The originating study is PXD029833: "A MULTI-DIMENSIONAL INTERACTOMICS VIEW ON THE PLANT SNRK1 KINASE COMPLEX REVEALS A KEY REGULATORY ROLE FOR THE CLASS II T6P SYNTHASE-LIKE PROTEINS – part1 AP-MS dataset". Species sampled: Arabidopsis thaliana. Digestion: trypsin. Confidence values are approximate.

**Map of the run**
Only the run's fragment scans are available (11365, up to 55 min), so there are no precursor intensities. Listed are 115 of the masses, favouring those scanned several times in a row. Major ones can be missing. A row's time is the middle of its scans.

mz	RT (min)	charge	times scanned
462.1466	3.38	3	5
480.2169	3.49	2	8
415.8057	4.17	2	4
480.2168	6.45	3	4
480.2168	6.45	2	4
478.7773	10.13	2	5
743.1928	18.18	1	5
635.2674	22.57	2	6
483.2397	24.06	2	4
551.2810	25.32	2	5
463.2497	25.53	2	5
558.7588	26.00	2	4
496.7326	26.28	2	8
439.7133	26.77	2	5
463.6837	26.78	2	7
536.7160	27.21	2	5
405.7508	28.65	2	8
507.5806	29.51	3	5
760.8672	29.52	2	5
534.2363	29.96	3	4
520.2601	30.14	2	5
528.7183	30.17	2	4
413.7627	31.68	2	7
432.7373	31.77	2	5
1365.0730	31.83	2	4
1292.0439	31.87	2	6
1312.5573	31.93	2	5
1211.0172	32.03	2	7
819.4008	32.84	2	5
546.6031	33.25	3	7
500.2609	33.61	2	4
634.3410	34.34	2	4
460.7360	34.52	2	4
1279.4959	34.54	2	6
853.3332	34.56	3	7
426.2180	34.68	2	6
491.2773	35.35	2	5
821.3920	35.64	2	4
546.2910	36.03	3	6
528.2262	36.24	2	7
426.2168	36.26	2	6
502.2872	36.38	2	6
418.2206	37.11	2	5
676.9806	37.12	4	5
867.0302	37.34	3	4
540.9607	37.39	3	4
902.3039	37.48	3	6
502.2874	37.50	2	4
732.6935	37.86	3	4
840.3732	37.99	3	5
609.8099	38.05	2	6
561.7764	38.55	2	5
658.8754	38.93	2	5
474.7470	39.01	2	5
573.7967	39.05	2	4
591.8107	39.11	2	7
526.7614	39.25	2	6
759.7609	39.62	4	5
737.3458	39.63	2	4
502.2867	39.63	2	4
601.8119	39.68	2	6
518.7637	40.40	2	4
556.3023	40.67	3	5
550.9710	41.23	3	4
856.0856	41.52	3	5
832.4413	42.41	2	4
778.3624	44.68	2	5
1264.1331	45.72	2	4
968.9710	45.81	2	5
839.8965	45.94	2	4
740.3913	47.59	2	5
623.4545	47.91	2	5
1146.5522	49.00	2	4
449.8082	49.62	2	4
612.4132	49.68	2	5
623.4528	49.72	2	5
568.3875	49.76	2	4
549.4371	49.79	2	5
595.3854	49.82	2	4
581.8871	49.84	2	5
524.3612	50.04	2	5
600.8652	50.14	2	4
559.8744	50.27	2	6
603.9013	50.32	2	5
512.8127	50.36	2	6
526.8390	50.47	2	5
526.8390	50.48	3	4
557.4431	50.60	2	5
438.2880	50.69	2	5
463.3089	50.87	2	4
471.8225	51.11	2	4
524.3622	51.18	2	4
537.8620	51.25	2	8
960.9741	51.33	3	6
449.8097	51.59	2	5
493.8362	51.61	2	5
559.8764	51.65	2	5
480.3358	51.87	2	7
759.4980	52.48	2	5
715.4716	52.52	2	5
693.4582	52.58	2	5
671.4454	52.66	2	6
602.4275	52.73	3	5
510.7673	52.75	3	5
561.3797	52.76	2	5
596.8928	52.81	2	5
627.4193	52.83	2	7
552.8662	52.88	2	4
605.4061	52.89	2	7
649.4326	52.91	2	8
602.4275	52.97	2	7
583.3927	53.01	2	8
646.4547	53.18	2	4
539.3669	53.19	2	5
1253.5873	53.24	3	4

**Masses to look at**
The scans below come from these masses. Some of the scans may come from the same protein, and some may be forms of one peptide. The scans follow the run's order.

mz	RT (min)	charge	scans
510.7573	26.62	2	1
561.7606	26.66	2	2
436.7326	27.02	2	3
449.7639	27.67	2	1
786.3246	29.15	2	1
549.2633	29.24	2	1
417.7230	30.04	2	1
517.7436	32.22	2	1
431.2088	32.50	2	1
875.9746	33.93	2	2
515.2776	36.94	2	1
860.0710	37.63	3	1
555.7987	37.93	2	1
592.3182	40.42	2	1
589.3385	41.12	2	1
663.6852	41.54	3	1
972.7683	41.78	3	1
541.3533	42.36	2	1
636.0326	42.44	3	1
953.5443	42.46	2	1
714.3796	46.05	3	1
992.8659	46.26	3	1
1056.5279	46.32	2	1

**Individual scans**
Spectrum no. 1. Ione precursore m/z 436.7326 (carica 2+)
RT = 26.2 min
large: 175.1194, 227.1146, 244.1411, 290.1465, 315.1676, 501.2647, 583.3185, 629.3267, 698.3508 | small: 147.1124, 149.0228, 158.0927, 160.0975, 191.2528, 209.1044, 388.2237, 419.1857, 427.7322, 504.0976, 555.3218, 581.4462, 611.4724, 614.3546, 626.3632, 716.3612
Matched peaks: 175.1194 -> y1, 290.1465 -> y2, 419.1857 -> y3, 629.3267 -> y5, 315.1676 -> y5^2+, 244.1411 -> b2, 583.3185 -> b5, 698.3508 -> b6, 158.0927 -> y1-NH3, 227.1146 -> b2-NH3, 427.7322 -> p-H2O^2+
Match: SRPIEDR
Assignment confidence: 50%
Other contenders: SRPLEDR (prob. 50%)
From: UDP-glycosyltransferase 79B9 (UGT79B9, Q9FN28)

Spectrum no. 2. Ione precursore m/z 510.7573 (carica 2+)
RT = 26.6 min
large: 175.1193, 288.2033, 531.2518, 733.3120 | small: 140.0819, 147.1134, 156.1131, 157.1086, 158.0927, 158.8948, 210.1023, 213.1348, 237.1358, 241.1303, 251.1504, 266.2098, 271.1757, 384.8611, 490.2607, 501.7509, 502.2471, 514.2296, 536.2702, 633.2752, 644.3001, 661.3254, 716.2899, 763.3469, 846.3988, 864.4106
Matched peaks: 175.1193 -> y1, 288.2033 -> y2, 490.2607 -> y4, 763.3469 -> y7, 864.4106 -> y8, 531.2518 -> b5, 733.3120 -> b7, 846.3988 -> b8, 157.1086 -> y1-H2O, 158.0927 -> y1-NH3, 271.1757 -> y2-NH3, 241.1303 -> b2-NH3, 514.2296 -> b5-NH3, 716.2899 -> b7-NH3, 501.7509 -> p-H2O^2+, 502.2471 -> p-NH3^2+
Match: RTASDSDLR
Assignment confidence: 99%
From: Tetratricopeptide repeat (TPR)-like superfamily protein (At5g20190, F4K464)

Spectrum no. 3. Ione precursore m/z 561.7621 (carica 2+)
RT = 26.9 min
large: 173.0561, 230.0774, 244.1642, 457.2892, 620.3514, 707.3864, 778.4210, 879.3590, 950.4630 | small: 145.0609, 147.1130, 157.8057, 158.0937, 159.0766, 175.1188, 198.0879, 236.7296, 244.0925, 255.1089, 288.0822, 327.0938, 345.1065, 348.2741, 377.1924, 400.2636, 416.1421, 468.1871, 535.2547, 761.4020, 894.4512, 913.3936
Matched peaks: 147.1130 -> y1, 244.1642 -> y2, 400.2636 -> y3, 457.2892 -> y4, 620.3514 -> y5, 707.3864 -> y6, 778.4210 -> y7, 950.4630 -> y9, 173.0561 -> b2, 230.0774 -> b3, 345.1065 -> b4, 416.1421 -> b5, 879.3590 -> b9, 761.4020 -> y7-NH3, 327.0938 -> b4-H2O, 145.0609 -> a2, 159.0766 -> internal-AS, 244.0925 -> internal-GDA, 288.0822 -> internal-DGD, 377.1924 -> internal-YGR
Match: GDGDASYGRPK
Assignment confidence: 99%
From: Zinc finger CCCH domain-containing protein 42 (At3g47120, Q9SD61)

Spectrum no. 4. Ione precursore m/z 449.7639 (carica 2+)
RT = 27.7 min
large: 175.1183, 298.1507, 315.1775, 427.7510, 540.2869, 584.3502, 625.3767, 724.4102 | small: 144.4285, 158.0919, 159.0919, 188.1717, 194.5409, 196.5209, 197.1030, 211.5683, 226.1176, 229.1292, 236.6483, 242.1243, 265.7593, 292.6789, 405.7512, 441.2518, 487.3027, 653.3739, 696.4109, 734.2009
Matched peaks: 175.1183 -> y1, 487.3027 -> y4, 584.3502 -> y5, 292.6789 -> y5^2+, 315.1775 -> b3, 540.2869 -> b5, 653.3739 -> b6, 724.4102 -> b7, 158.0919 -> y1-NH3, 229.1292 -> y2-NH3, 298.1507 -> b3-NH3, 625.3767 -> a6, 696.4109 -> a7, 441.2518 -> p-NH3^2+, 226.1176 -> internal-PQ
Match: TGRPQIAR
Assignment confidence: 99%
From: Alkaline/neutral invertase CINV1 (CINV1, Q9LQF2) (or a close relative)

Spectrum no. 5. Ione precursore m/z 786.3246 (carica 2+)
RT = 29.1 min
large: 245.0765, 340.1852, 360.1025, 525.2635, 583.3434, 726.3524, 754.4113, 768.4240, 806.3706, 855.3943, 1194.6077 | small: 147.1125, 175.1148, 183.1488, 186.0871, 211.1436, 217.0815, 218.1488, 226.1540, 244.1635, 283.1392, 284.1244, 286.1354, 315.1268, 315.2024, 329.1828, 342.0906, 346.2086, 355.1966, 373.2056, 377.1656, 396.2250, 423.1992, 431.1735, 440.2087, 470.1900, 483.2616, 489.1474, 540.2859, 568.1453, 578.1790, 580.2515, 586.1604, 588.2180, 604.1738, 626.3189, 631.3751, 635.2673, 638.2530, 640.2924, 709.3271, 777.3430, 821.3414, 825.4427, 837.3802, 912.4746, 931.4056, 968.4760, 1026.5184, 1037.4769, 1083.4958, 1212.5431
Matched peaks: 147.1125 -> y1, 218.1488 -> y2, 346.2086 -> y3, 483.2616 -> y4, 540.2859 -> y5, 726.3524 -> y7, 855.3943 -> y8, 968.4760 -> y9, 1083.4958 -> y10, 1212.5431 -> y11, 245.0765 -> b2, 360.1025 -> b3, 489.1474 -> b4, 604.1738 -> b5, 329.1828 -> y3-NH3, 709.3271 -> y7-NH3, 837.3802 -> y8-H2O, 342.0906 -> b3-H2O, 586.1604 -> b5-H2O, 217.0815 -> a2
Match: DEDEDIEGEGHQAK
Assignment confidence: 99%
From: Cleavage and polyadenylation specificity factor subunit 1 (CPSF160, Q9FGR0)

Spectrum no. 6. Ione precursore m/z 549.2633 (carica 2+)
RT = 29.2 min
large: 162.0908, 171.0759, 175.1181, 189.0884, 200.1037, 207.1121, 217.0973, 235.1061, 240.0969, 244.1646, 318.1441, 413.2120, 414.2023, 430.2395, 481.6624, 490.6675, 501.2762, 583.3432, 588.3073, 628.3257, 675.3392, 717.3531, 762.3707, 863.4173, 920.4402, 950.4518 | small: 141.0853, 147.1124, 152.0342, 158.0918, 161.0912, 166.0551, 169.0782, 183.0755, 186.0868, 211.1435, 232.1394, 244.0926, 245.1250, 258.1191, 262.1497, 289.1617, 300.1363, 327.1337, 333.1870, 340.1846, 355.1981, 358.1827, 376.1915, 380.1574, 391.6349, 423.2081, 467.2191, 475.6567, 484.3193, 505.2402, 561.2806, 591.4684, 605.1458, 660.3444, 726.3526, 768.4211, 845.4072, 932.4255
Matched peaks: 175.1181 -> y1, 262.1497 -> y2, 333.1870 -> y3, 430.2395 -> y4, 501.2762 -> y5, 588.3073 -> y6, 675.3392 -> y7, 762.3707 -> y8, 863.4173 -> y9, 950.4518 -> y10, 235.1061 -> b2, 158.0918 -> y1-NH3, 245.1250 -> y2-NH3, 413.2120 -> y4-NH3, 845.4072 -> y9-H2O, 423.2081 -> y9-H2O^2+, 467.2191 -> y10-NH3^2+, 217.0973 -> b2-H2O, 318.1441 -> b3-H2O, 207.1121 -> a2
Match: FSTSSSAPASR
Assignment confidence: 99%
From: Uncharacterized protein At5g13310 (T31B5_130, Q9LYU5)

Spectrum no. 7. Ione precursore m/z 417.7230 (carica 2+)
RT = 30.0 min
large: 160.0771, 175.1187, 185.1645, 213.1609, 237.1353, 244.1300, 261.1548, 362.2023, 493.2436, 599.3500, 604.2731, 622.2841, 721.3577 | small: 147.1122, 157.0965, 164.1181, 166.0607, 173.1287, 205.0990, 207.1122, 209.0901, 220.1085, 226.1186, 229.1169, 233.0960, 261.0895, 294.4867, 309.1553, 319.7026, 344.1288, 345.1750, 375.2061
Matched peaks: 147.1122 -> y1, 261.1548 -> y2, 362.2023 -> y3, 493.2436 -> y4, 622.2841 -> y5, 721.3577 -> y6, 213.1609 -> b2, 244.1300 -> y2-NH3, 345.1750 -> y3-NH3, 604.2731 -> y5-H2O, 185.1645 -> a2, 205.0990 -> internal-MT-CO, 229.1169 -> internal-VE, 233.0960 -> internal-MT, 261.0895 -> internal-EM
Match: IVEMTNK
Assignment confidence: 99%
From: Cullin-associated NEDD8-dissociated protein 1 (CAND1, Q8L5Y6)

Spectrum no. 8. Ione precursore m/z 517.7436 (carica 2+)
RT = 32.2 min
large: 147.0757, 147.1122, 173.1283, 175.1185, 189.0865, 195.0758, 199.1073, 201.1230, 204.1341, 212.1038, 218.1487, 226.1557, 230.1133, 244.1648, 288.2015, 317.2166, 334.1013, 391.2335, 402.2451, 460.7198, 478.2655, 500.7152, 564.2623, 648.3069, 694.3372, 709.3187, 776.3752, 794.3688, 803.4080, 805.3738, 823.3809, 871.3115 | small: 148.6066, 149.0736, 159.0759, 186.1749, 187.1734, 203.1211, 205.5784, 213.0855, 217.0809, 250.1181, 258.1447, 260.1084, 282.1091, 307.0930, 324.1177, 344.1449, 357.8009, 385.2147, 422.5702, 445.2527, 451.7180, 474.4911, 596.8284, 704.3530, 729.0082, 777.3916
Matched peaks: 147.1122 -> y1, 244.1648 -> y2, 391.2335 -> y3, 478.2655 -> y4, 694.3372 -> y6, 823.3809 -> y7, 460.7198 -> y8^2+, 212.1038 -> b2, 226.1557 -> y2-H2O, 805.3738 -> y7-H2O, 451.7180 -> y8-H2O^2+, 195.0758 -> b2-NH3, 324.1177 -> b3-NH3, 189.0865 -> internal-ES-CO, 217.0809 -> internal-ES
Match: NPESESFPK
Assignment confidence: 99%
From: Uncharacterized protein At5g13310 (T31B5_130, Q9LYU5)

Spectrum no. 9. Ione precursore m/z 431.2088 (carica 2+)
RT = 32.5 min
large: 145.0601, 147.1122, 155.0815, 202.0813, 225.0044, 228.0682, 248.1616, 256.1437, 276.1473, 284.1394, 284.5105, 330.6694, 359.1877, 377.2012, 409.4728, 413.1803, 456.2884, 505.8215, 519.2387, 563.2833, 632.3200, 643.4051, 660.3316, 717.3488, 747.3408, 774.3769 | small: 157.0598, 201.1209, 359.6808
Matched peaks: 147.1122 -> y1, 248.1616 -> y2, 377.2012 -> y3, 563.2833 -> y4, 660.3316 -> y5, 330.6694 -> y5^2+, 717.3488 -> y6, 774.3769 -> y7, 145.0601 -> b2, 202.0813 -> b3, 155.0815 -> internal-GP, 256.1437 -> internal-PW-CO, 284.1394 -> internal-PW, 413.1803 -> internal-PWE
Match: SGGPWETK
Assignment confidence: 99%
From: Cleavage and polyadenylation specificity factor subunit 1 (CPSF160, Q9FGR0)

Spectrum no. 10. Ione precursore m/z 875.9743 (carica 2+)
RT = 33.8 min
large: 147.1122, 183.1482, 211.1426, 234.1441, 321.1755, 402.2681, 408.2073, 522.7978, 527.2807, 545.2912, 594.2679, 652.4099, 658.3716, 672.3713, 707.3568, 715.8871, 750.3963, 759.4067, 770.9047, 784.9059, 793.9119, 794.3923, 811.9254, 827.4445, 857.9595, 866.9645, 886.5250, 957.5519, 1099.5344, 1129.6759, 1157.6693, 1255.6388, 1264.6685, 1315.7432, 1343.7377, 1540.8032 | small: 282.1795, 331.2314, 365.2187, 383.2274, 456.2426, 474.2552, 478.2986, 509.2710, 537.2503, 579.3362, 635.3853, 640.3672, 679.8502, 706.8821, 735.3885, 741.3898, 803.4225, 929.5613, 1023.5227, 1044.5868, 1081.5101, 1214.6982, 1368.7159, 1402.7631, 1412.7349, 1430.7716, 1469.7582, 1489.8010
Matched peaks: 147.1122 -> y1, 234.1441 -> y2, 321.1755 -> y3, 594.2679 -> y6, 707.3568 -> y7, 794.3923 -> y8, 957.5519 -> b8, 1044.5868 -> b9, 522.7978 -> b9^2+, 1157.6693 -> b10, 579.3362 -> b10^2+, 1315.7432 -> b12, 658.3716 -> b12^2+, 1430.7716 -> b13, 715.8871 -> b13^2+, 759.4067 -> b14^2+, 1412.7349 -> b13-H2O, 706.8821 -> b13-H2O^2+, 750.3963 -> b14-H2O^2+, 793.9119 -> b15-H2O^2+, 929.5613 -> a8, 1129.6759 -> a10, 1402.7631 -> a13, 866.9645 -> p-H2O^2+
Match: VMIWVKVTSISADSSK
Assignment confidence: 50%
From: At3g08890 (T16O11.17, Q9SR89), if the peptide is right

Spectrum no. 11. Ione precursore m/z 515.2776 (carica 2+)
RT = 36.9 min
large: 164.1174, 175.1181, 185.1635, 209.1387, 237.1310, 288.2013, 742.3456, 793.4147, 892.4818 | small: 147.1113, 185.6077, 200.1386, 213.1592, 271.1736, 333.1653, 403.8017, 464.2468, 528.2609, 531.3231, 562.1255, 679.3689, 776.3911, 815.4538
Matched peaks: 175.1181 -> y1, 288.2013 -> y2, 679.3689 -> y5, 793.4147 -> y6, 892.4818 -> y7, 237.1310 -> b2, 742.3456 -> b6, 271.1736 -> y2-NH3, 776.3911 -> y6-NH3, 333.1653 -> b3-H2O, 209.1387 -> a2
Match: HVNIYDLR
Assignment confidence: 99%
From: Mitotic checkpoint protein BUB3.1 (BUB3.1, Q9LJN8) (or a close relative)

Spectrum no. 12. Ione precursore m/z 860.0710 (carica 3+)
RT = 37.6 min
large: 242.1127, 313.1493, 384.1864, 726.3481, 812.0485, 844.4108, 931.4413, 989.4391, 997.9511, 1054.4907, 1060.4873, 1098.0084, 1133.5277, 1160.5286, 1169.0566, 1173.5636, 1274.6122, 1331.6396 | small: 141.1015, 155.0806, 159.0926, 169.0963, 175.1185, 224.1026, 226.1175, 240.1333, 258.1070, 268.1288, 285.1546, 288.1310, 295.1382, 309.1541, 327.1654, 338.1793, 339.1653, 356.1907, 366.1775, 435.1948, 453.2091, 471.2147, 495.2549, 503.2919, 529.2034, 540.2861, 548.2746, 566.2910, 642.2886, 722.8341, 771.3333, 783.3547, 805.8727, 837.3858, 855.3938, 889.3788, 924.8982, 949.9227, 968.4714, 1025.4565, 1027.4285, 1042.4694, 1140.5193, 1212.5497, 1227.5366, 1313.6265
Against scan 5, the neutral mass is about 1006.56 Da heavier. The peaks in common include that scan's y5, y7, y8, y9 and y11.
Matched peaks: 540.2861 -> y5, 726.3481 -> y7, 855.3938 -> y8, 968.4714 -> y9, 1212.5497 -> y11, 997.9511 -> y18^2+, 1054.4907 -> y19^2+, 1098.0084 -> y20^2+, 1133.5277 -> y21^2+, 1169.0566 -> y22^2+, 812.0485 -> y23^3+, 242.1127 -> b3, 313.1493 -> b4, 384.1864 -> b5, 471.2147 -> b6, 805.8727 -> b16^2+, 837.3858 -> y8-H2O, 989.4391 -> y18-NH3^2+, 1160.5286 -> y22-NH3^2+, 224.1026 -> b3-H2O, 295.1382 -> b4-H2O, 366.1775 -> b5-H2O, 453.2091 -> b6-H2O, 566.2910 -> b7-H2O, 285.1546 -> a4, 356.1907 -> a5, 141.1015 -> internal-PA-CO, 155.0806 -> internal-GP, 169.0963 -> internal-PA, 226.1175 -> internal-GPA, 240.1333 -> internal-PAA, 327.1654 -> internal-PAAS
Match: SGPAASLPGLRDEDEDIEGEGHQAK
Assignment confidence: 90%
From: Cleavage and polyadenylation specificity factor subunit 1 (CPSF160, Q9FGR0)

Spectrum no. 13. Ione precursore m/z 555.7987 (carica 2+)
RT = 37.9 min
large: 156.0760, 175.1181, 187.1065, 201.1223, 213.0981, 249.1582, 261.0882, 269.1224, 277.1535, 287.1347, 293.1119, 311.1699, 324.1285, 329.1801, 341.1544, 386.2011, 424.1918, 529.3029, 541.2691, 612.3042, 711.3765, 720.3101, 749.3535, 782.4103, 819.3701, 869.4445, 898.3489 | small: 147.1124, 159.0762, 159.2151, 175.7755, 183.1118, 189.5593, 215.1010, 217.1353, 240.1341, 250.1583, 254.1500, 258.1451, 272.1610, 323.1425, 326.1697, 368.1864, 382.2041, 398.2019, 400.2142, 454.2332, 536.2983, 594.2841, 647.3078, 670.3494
Matched peaks: 156.0760 -> y1, 213.0981 -> y2, 341.1544 -> y3, 454.2332 -> y4, 541.2691 -> y5, 612.3042 -> y6, 711.3765 -> y7, 782.4103 -> y8, 869.4445 -> y9, 329.1801 -> b4, 400.2142 -> b5, 323.1425 -> y3-H2O, 324.1285 -> y3-NH3, 311.1699 -> b4-H2O, 382.2041 -> b5-H2O, 159.0762 -> internal-SA, 183.1118 -> internal-IS-H2O, 201.1223 -> internal-IS, 240.1341 -> internal-SAV-H2O, 254.1500 -> internal-AIS-H2O, 258.1451 -> internal-SAV, 272.1610 -> internal-AIS, 386.2011 -> internal-SIQG
Match: GAISAVASIQGH
Assignment confidence: 99%
From: Cleavage and polyadenylation specificity factor subunit 1 (CPSF160, Q9FGR0)

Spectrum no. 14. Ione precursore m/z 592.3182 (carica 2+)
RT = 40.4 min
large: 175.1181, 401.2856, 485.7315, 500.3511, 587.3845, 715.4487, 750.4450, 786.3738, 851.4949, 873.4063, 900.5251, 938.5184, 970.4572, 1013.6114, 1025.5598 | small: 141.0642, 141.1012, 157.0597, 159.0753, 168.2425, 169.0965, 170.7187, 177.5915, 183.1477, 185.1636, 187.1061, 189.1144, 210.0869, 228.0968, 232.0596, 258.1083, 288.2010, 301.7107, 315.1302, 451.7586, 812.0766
Matched peaks: 175.1181 -> y1, 288.2010 -> y2, 401.2856 -> y3, 500.3511 -> y4, 587.3845 -> y5, 750.4450 -> y6, 851.4949 -> y7, 938.5184 -> y8, 1025.5598 -> y9, 159.0753 -> b2, 141.0642 -> b2-H2O, 228.0968 -> b3-H2O, 315.1302 -> b4-H2O, 169.0965 -> internal-SV-H2O, 187.1061 -> internal-SV
Match: ASSSTYSVLLR
Assignment confidence: 99%
From: Pentatricopeptide repeat-containing protein At1g80270, mitochondrial (At1g80270, Q9C977)

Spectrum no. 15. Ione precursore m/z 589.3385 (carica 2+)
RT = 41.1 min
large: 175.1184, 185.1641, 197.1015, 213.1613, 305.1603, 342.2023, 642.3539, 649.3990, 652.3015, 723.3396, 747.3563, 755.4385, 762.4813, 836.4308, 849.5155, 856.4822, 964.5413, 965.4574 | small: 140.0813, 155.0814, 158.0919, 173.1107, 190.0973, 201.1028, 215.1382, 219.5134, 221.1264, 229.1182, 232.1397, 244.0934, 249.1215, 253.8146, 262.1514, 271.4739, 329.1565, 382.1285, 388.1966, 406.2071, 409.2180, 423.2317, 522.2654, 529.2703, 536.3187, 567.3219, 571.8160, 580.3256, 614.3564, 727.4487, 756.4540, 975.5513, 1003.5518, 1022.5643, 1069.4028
Matched peaks: 175.1184 -> y1, 423.2317 -> y3, 536.3187 -> y4, 649.3990 -> y5, 762.4813 -> y6, 849.5155 -> y7, 964.5413 -> y8, 329.1565 -> b3, 529.2703 -> b5, 642.3539 -> b6, 755.4385 -> b7, 856.4822 -> b8, 1003.5518 -> b9, 158.0919 -> y1-NH3, 305.1603 -> y2-NH3, 406.2071 -> y3-NH3, 197.1015 -> b2-NH3, 614.3564 -> a6, 975.5513 -> a9, 580.3256 -> p-H2O^2+
Match: GRDSIILTFR
Assignment confidence: 99%
From: Cleavage and polyadenylation specificity factor subunit 1 (CPSF160, Q9FGR0)

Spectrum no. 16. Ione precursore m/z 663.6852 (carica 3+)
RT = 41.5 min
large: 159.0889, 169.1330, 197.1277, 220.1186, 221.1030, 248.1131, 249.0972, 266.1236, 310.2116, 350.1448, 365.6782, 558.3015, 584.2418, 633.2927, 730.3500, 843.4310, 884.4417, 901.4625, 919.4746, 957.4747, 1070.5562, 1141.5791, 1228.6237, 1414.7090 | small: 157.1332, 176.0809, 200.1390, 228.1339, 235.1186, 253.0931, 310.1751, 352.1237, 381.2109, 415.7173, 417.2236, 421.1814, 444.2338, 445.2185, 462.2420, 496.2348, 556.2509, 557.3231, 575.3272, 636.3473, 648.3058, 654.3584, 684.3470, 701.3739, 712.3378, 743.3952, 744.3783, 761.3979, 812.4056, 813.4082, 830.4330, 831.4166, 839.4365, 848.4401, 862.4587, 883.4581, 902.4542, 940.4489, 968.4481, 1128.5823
Matched peaks: 310.1751 -> y2, 381.2109 -> y3, 496.2348 -> y4, 633.2927 -> y5, 730.3500 -> y6, 365.6782 -> y6^2+, 843.4310 -> y7, 957.4747 -> y8, 1070.5562 -> y9, 1228.6237 -> y11, 1414.7090 -> y12, 862.4587 -> y15^2+, 266.1236 -> b2, 462.2420 -> b4, 575.3272 -> b5, 761.3979 -> b6, 848.4401 -> b7, 919.4746 -> b8, 712.3378 -> y6-H2O, 940.4489 -> y8-NH3, 248.1131 -> b2-H2O, 249.0972 -> b2-NH3, 444.2338 -> b4-H2O, 445.2185 -> b4-NH3, 557.3231 -> b5-H2O, 558.3015 -> b5-NH3, 743.3952 -> b6-H2O, 744.3783 -> b6-NH3, 830.4330 -> b7-H2O, 831.4166 -> b7-NH3, 415.7173 -> b7-H2O^2+, 901.4625 -> b8-H2O, 902.4542 -> b8-NH3, 1128.5823 -> b10-H2O, 169.1330 -> internal-PV-CO, 197.1277 -> internal-PV, 200.1390 -> internal-IN-CO, 228.1339 -> internal-IN, 235.1186 -> internal-HP, 253.0931 -> internal-HD, 310.2116 -> internal-PVI, 350.1448 -> internal-PHD, 421.1814 -> internal-PHDA, 584.2418 -> internal-PHDAY, 654.3584 -> internal-PVIWSA, 159.0889 -> immonium W
Match: QHPVIWSAINLPHDAYK
Assignment confidence: 99%
From: Cleavage and polyadenylation specificity factor subunit 1 (CPSF160, Q9FGR0)

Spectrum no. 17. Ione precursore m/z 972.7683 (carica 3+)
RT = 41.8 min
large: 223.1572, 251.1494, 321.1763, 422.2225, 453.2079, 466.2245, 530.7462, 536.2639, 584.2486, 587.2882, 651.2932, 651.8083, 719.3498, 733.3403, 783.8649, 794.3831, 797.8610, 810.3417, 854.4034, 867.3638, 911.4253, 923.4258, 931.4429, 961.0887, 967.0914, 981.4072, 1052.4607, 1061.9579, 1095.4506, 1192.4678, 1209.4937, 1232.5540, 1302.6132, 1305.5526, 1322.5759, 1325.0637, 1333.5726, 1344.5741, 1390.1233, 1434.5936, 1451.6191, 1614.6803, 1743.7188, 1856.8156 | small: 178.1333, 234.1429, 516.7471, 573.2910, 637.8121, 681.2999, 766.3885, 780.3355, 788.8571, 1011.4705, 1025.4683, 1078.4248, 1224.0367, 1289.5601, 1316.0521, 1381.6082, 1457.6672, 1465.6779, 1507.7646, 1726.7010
Matched peaks: 234.1429 -> y2, 321.1763 -> y3, 422.2225 -> y4, 536.2639 -> y5, 651.2932 -> y6, 780.3355 -> y7, 867.3638 -> y8, 981.4072 -> y9, 1095.4506 -> y10, 1209.4937 -> y11, 1322.5759 -> y12, 1451.6191 -> y13, 1614.6803 -> y14, 1743.7188 -> y15, 1856.8156 -> y16, 1061.9579 -> y18^2+, 1232.5540 -> y21^2+, 1333.5726 -> y23^2+, 1390.1233 -> y24^2+, 251.1494 -> b2, 453.2079 -> b4, 584.2486 -> b5, 681.2999 -> b6, 794.3831 -> b7, 931.4429 -> b8, 466.2245 -> b8^2+, 530.7462 -> b9^2+, 587.2882 -> b10^2+, 1302.6132 -> b11, 651.8083 -> b11^2+, 1465.6779 -> b12, 733.3403 -> b12^2+, 797.8610 -> b13^2+, 854.4034 -> b14^2+, 911.4253 -> b15^2+, 1025.4683 -> b17^2+, 1078.4248 -> y10-NH3, 1192.4678 -> y11-NH3, 1305.5526 -> y12-NH3, 1434.5936 -> y13-NH3, 1726.7010 -> y15-NH3, 1224.0367 -> y21-NH3^2+, 1325.0637 -> y23-NH3^2+, 1381.6082 -> y24-NH3^2+, 788.8571 -> b13-H2O^2+, 1289.5601 -> b22-H2O^2+, 223.1572 -> a2, 766.3885 -> a7, 967.0914 -> p-NH3^3+
Match: HLSDMPIHELEYELNNNSEDNTSSK
Assignment confidence: 99%
From: a variant or close relative of Cleavage and polyadenylation specificity factor subunit 1 (CPSF160, Q9FGR0)

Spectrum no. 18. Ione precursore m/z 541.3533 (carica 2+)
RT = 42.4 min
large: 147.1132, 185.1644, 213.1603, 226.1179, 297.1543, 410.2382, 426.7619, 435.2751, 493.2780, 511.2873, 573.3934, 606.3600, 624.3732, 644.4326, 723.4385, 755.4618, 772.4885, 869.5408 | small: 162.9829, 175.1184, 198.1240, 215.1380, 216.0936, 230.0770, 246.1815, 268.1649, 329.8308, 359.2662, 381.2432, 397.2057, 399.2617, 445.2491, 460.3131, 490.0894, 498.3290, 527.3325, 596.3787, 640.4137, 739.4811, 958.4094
Matched peaks: 147.1132 -> y1, 246.1815 -> y2, 359.2662 -> y3, 460.3131 -> y4, 573.3934 -> y5, 644.4326 -> y6, 772.4885 -> y7, 869.5408 -> y8, 435.2751 -> y8^2+, 213.1603 -> b2, 723.4385 -> b7, 755.4618 -> y7-NH3, 426.7619 -> y8-NH3^2+, 185.1644 -> a2, 198.1240 -> internal-PQ-CO, 215.1380 -> internal-LT, 226.1179 -> internal-PQ, 297.1543 -> internal-PQA, 399.2617 -> internal-ALTL, 410.2382 -> internal-LPQA, 511.2873 -> internal-PQALT, 624.3732 -> internal-PQALTL
Match: VLPQALTLVK
Assignment confidence: 99%
From: Cullin-associated NEDD8-dissociated protein 1 (CAND1, Q8L5Y6)

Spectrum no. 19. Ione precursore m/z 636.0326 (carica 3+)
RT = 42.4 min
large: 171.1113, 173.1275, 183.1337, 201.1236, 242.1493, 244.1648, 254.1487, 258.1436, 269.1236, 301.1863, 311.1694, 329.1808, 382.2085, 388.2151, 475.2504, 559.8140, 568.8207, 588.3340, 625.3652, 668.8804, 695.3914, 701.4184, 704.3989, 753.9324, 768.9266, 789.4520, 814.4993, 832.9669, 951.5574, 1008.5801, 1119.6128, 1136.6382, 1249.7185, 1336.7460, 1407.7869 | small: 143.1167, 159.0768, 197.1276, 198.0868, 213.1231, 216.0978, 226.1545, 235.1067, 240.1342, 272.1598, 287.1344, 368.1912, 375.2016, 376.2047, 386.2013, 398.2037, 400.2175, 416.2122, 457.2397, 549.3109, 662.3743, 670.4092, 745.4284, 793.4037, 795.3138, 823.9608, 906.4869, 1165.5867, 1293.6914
Against scan 13, the neutral mass is about 795.49 Da heavier. The peaks in common include that scan's b4 and b5. Moved by the same mass: that scan's y1 to 951.5574 (y9 here), y2 to 1008.5801 (y10 here), y3 to 1136.6382 (y11 here), y4 to 1249.7185 (y12 here), y5 to 1336.7460 (y13 here).
Matched peaks: 244.1648 -> y2, 301.1863 -> y3, 388.2151 -> y4, 475.2504 -> y5, 588.3340 -> y6, 701.4184 -> y7, 814.4993 -> y8, 951.5574 -> y9, 1008.5801 -> y10, 1136.6382 -> y11, 568.8207 -> y11^2+, 1249.7185 -> y12, 625.3652 -> y12^2+, 1336.7460 -> y13, 668.8804 -> y13^2+, 1407.7869 -> y14, 704.3989 -> y14^2+, 753.9324 -> y15^2+, 789.4520 -> y16^2+, 832.9669 -> y17^2+, 242.1493 -> b3, 329.1808 -> b4, 400.2175 -> b5, 226.1545 -> y2-H2O, 457.2397 -> y5-H2O, 1119.6128 -> y11-NH3, 559.8140 -> y11-H2O^2+, 695.3914 -> y14-H2O^2+, 823.9608 -> y17-H2O^2+, 311.1694 -> b4-H2O, 382.2085 -> b5-H2O, 143.1167 -> internal-AV-CO, 159.0768 -> internal-SA, 171.1113 -> internal-AV, 173.1275 -> internal-IS-CO, 201.1236 -> internal-IS, 240.1342 -> internal-SAV-H2O, 254.1487 -> internal-AIS-H2O, 258.1436 -> internal-SAV, 272.1598 -> internal-AIS, 386.2013 -> internal-SIQG
Match: GAISAVASIQGHLLISSGPK
Assignment confidence: 99%
From: Cleavage and polyadenylation specificity factor subunit 1 (CPSF160, Q9FGR0)

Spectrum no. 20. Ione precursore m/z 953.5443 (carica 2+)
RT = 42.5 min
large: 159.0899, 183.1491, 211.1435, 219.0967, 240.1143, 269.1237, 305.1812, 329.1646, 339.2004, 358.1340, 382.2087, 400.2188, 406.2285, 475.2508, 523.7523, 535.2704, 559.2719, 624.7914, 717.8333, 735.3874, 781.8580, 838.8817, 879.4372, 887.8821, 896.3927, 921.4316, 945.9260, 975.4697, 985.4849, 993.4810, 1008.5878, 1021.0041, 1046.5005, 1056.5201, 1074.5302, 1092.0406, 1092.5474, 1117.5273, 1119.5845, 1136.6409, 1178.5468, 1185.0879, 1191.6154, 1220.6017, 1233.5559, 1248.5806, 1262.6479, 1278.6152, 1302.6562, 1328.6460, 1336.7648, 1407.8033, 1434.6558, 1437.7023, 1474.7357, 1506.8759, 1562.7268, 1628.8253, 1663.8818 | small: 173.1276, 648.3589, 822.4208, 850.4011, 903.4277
Same neutral mass as scan 19, in a different charge state and at about the same time. The peaks in common include scan 19's b5, y5, y10, y11, y13 and y14.
Matched peaks: 475.2508 -> y5, 1008.5878 -> y10, 1136.6409 -> y11, 1336.7648 -> y13, 1407.8033 -> y14, 1506.8759 -> y15, 400.2188 -> b5, 382.2087 -> b5-H2O
Match: GAISAVASIQGHLLISSGPK
Assignment confidence: 90%
From: Cleavage and polyadenylation specificity factor subunit 1 (CPSF160, Q9FGR0)

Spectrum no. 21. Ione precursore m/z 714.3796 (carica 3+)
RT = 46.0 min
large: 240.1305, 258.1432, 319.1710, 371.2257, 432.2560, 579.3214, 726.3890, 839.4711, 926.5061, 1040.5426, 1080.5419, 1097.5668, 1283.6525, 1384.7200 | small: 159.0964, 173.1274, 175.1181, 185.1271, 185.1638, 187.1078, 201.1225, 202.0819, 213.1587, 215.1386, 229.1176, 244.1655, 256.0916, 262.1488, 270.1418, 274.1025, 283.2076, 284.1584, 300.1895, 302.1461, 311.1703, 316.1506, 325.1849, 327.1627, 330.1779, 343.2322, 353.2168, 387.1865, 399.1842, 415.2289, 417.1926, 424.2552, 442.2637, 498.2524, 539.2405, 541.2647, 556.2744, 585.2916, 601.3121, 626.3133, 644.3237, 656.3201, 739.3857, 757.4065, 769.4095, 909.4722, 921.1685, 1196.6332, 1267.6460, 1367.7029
Matched peaks: 175.1181 -> y1, 262.1488 -> y2, 319.1710 -> y3, 432.2560 -> y4, 579.3214 -> y5, 726.3890 -> y6, 839.4711 -> y7, 926.5061 -> y8, 1040.5426 -> y9, 1097.5668 -> y10, 1196.6332 -> y11, 1283.6525 -> y12, 1384.7200 -> y13, 258.1432 -> b3, 371.2257 -> b4, 442.2637 -> b5, 644.3237 -> b7, 757.4065 -> b8, 302.1461 -> y3-NH3, 415.2289 -> y4-NH3, 909.4722 -> y8-NH3, 1080.5419 -> y10-NH3, 1367.7029 -> y13-NH3, 240.1305 -> b3-H2O, 353.2168 -> b4-H2O, 424.2552 -> b5-H2O, 626.3133 -> b7-H2O, 739.3857 -> b8-H2O, 343.2322 -> a4, 173.1274 -> internal-SL-CO, 185.1271 -> internal-LA, 185.1638 -> internal-VL-CO, 187.1078 -> internal-SV, 201.1225 -> internal-SL, 202.0819 -> internal-NS, 213.1587 -> internal-VL, 215.1386 -> internal-IT, 229.1176 -> internal-DI, 256.0916 -> internal-ASD-H2O, 274.1025 -> internal-ASD, 300.1895 -> internal-SVL, 316.1506 -> internal-SDI, 387.1865 -> internal-LASD, 417.1926 -> internal-SDIT
Match: ASVLASDITSVGNSLFFLGSR
Assignment confidence: 99%
From: Cleavage and polyadenylation specificity factor subunit 1 (CPSF160, Q9FGR0)

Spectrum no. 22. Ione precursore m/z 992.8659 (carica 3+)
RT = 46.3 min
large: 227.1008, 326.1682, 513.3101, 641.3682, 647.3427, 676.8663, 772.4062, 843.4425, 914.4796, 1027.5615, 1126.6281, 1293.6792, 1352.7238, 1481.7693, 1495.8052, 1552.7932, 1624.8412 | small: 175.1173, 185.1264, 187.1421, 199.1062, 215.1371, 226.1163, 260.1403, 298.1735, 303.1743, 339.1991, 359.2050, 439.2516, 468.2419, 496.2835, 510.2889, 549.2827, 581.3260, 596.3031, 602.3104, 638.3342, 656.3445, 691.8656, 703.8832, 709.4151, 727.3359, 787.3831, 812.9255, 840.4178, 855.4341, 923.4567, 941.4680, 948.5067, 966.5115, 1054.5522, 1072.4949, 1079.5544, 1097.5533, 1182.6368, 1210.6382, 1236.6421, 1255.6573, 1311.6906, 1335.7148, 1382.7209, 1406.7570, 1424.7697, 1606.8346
Matched peaks: 175.1173 -> y1, 303.1743 -> y2, 513.3101 -> y4, 641.3682 -> y5, 772.4062 -> y6, 843.4425 -> y7, 914.4796 -> y8, 1027.5615 -> y9, 1126.6281 -> y10, 1352.7238 -> y12, 676.8663 -> y12^2+, 1481.7693 -> y13, 1552.7932 -> y14, 709.4151 -> b6, 966.5115 -> b8, 1097.5533 -> b9, 549.2827 -> b9^2+, 1210.6382 -> b10, 1311.6906 -> b11, 656.3445 -> b11^2+, 1424.7697 -> b12, 1495.8052 -> b13, 1624.8412 -> b14, 812.9255 -> b14^2+, 496.2835 -> y4-NH3, 948.5067 -> b8-H2O, 1079.5544 -> b9-H2O, 1293.6792 -> b11-H2O, 647.3427 -> b11-H2O^2+, 1406.7570 -> b12-H2O, 703.8832 -> b12-H2O^2+, 1606.8346 -> b14-H2O, 215.1371 -> a2, 1182.6368 -> a10, 185.1264 -> internal-LA, 199.1062 -> internal-EP-CO, 226.1163 -> internal-PQ, 227.1008 -> internal-EP, 326.1682 -> internal-PEV, 339.1991 -> internal-PQL, 439.2516 -> internal-PEVL, 468.2419 -> internal-PQLE, 510.2889 -> internal-PEVLA, 581.3260 -> internal-PEVLAA, 727.3359 -> internal-PQLEQM
Match: ELKPQLEQMLTLAEPEVLAAMQPLQR
Assignment confidence: 99%
From: Nuclear nucleic acid-binding protein C1D (At5g25080, A0A178UE81)

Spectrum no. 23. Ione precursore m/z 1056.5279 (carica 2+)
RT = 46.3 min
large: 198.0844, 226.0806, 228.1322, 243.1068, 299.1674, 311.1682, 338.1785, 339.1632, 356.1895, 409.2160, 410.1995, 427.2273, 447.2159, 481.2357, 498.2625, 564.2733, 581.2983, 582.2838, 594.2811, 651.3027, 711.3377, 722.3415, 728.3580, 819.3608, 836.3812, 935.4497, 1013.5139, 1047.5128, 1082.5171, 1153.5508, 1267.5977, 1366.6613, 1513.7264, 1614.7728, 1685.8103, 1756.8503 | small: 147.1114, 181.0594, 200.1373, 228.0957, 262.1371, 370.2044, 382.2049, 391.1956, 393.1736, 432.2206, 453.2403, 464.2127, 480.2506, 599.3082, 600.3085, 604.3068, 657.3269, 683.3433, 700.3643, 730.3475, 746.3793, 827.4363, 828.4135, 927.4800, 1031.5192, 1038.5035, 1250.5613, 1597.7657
Matched peaks: 147.1114 -> y1, 262.1371 -> y2, 447.2159 -> y4, 594.2811 -> y5, 651.3027 -> y6, 722.3415 -> y7, 836.3812 -> y8, 935.4497 -> y9, 1082.5171 -> y10, 1153.5508 -> y11, 1267.5977 -> y12, 1366.6613 -> y13, 1513.7264 -> y14, 1614.7728 -> y15, 1685.8103 -> y16, 1756.8503 -> y17, 243.1068 -> b2, 356.1895 -> b3, 427.2273 -> b4, 498.2625 -> b5, 599.3082 -> b6, 746.3793 -> b7, 819.3608 -> y8-NH3, 1250.5613 -> y12-NH3, 226.0806 -> b2-NH3, 338.1785 -> b3-H2O, 339.1632 -> b3-NH3, 409.2160 -> b4-H2O, 410.1995 -> b4-NH3, 480.2506 -> b5-H2O, 481.2357 -> b5-NH3, 581.2983 -> b6-H2O, 582.2838 -> b6-NH3, 827.4363 -> b8-H2O, 828.4135 -> b8-NH3, 1047.5128 -> p-H2O^2+, 200.1373 -> internal-NL-CO, 228.1322 -> internal-NL, 299.1674 -> internal-NLA, 370.2044 -> internal-NLAA, 391.1956 -> internal-AATF, 432.2206 -> internal-FVNA
Match: QNLAATFVNAFVNAGFGQDK
Assignment confidence: 99%
From: 26S proteasome non-ATPase regulatory subunit 2 homolog A (RPN1A, Q9SIV2)

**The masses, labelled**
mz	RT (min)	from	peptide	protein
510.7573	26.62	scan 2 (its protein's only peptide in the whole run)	RTASDSDLR	Tetratricopeptide repeat (TPR)-like superfamily protein (F4K464) (rests on one peptide)
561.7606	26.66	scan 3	GDGDASYGRPK	At3g47120
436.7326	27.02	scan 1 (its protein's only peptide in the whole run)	SRPIEDR (I or L uncertain)	UGT79B9 (rests on one peptide)
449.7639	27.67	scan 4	TGRPQIAR	CINV1 (or a close relative)
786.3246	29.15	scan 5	DEDEDIEGEGHQAK	CPSF160
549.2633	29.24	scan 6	FSTSSSAPASR	Uncharacterized protein At5g13310 (Q9LYU5)
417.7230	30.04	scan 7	IVEMTNK	CAND1
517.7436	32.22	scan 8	NPESESFPK	Uncharacterized protein At5g13310 (Q9LYU5)
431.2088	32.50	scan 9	SGGPWETK	CPSF160
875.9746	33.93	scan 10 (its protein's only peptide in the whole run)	VMIWVKVTSISADSSK (only a guess)	T16O11.17, if the peptide is right (rests on one peptide)
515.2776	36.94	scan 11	HVNIYDLR	BUB3.1 (or a close relative)
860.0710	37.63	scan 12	SGPAASLPGLRDEDEDIEGEGHQAK	CPSF160
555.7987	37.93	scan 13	GAISAVASIQGH	CPSF160
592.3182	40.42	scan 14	ASSSTYSVLLR	At1g80270
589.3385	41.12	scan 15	GRDSIILTFR	CPSF160
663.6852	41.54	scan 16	QHPVIWSAINLPHDAYK	CPSF160
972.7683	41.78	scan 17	HLSDMPIHELEYELNNNSEDNTSSK	a variant or close relative of CPSF160
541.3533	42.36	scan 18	VLPQALTLVK	CAND1
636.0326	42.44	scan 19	GAISAVASIQGHLLISSGPK	CPSF160
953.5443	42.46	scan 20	GAISAVASIQGHLLISSGPK	CPSF160
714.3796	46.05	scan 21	ASVLASDITSVGNSLFFLGSR	CPSF160
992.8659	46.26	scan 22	ELKPQLEQMLTLAEPEVLAAMQPLQR	Nuclear nucleic acid-binding protein C1D (A0A178UE81)
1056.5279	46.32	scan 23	QNLAATFVNAFVNAGFGQDK	RPN1A

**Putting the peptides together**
- Scans 5, 9, 12, 13, 15, 16, 17, 19, 20 and 21: 9 peptides of Cleavage and polyadenylation specificity factor subunit 1 (CPSF160, Q9FGR0) or of its close relatives.
- Scans 6 and 8: 2 peptides of Uncharacterized protein At5g13310 (T31B5_130, Q9LYU5). These scans cover residues 32-42 and 289-297 of its 370 residues.
- Scans 7 and 18: 2 peptides of Cullin-associated NEDD8-dissociated protein 1 (CAND1, Q8L5Y6). These scans cover residues 84-90 and 730-739 of its 1219 residues.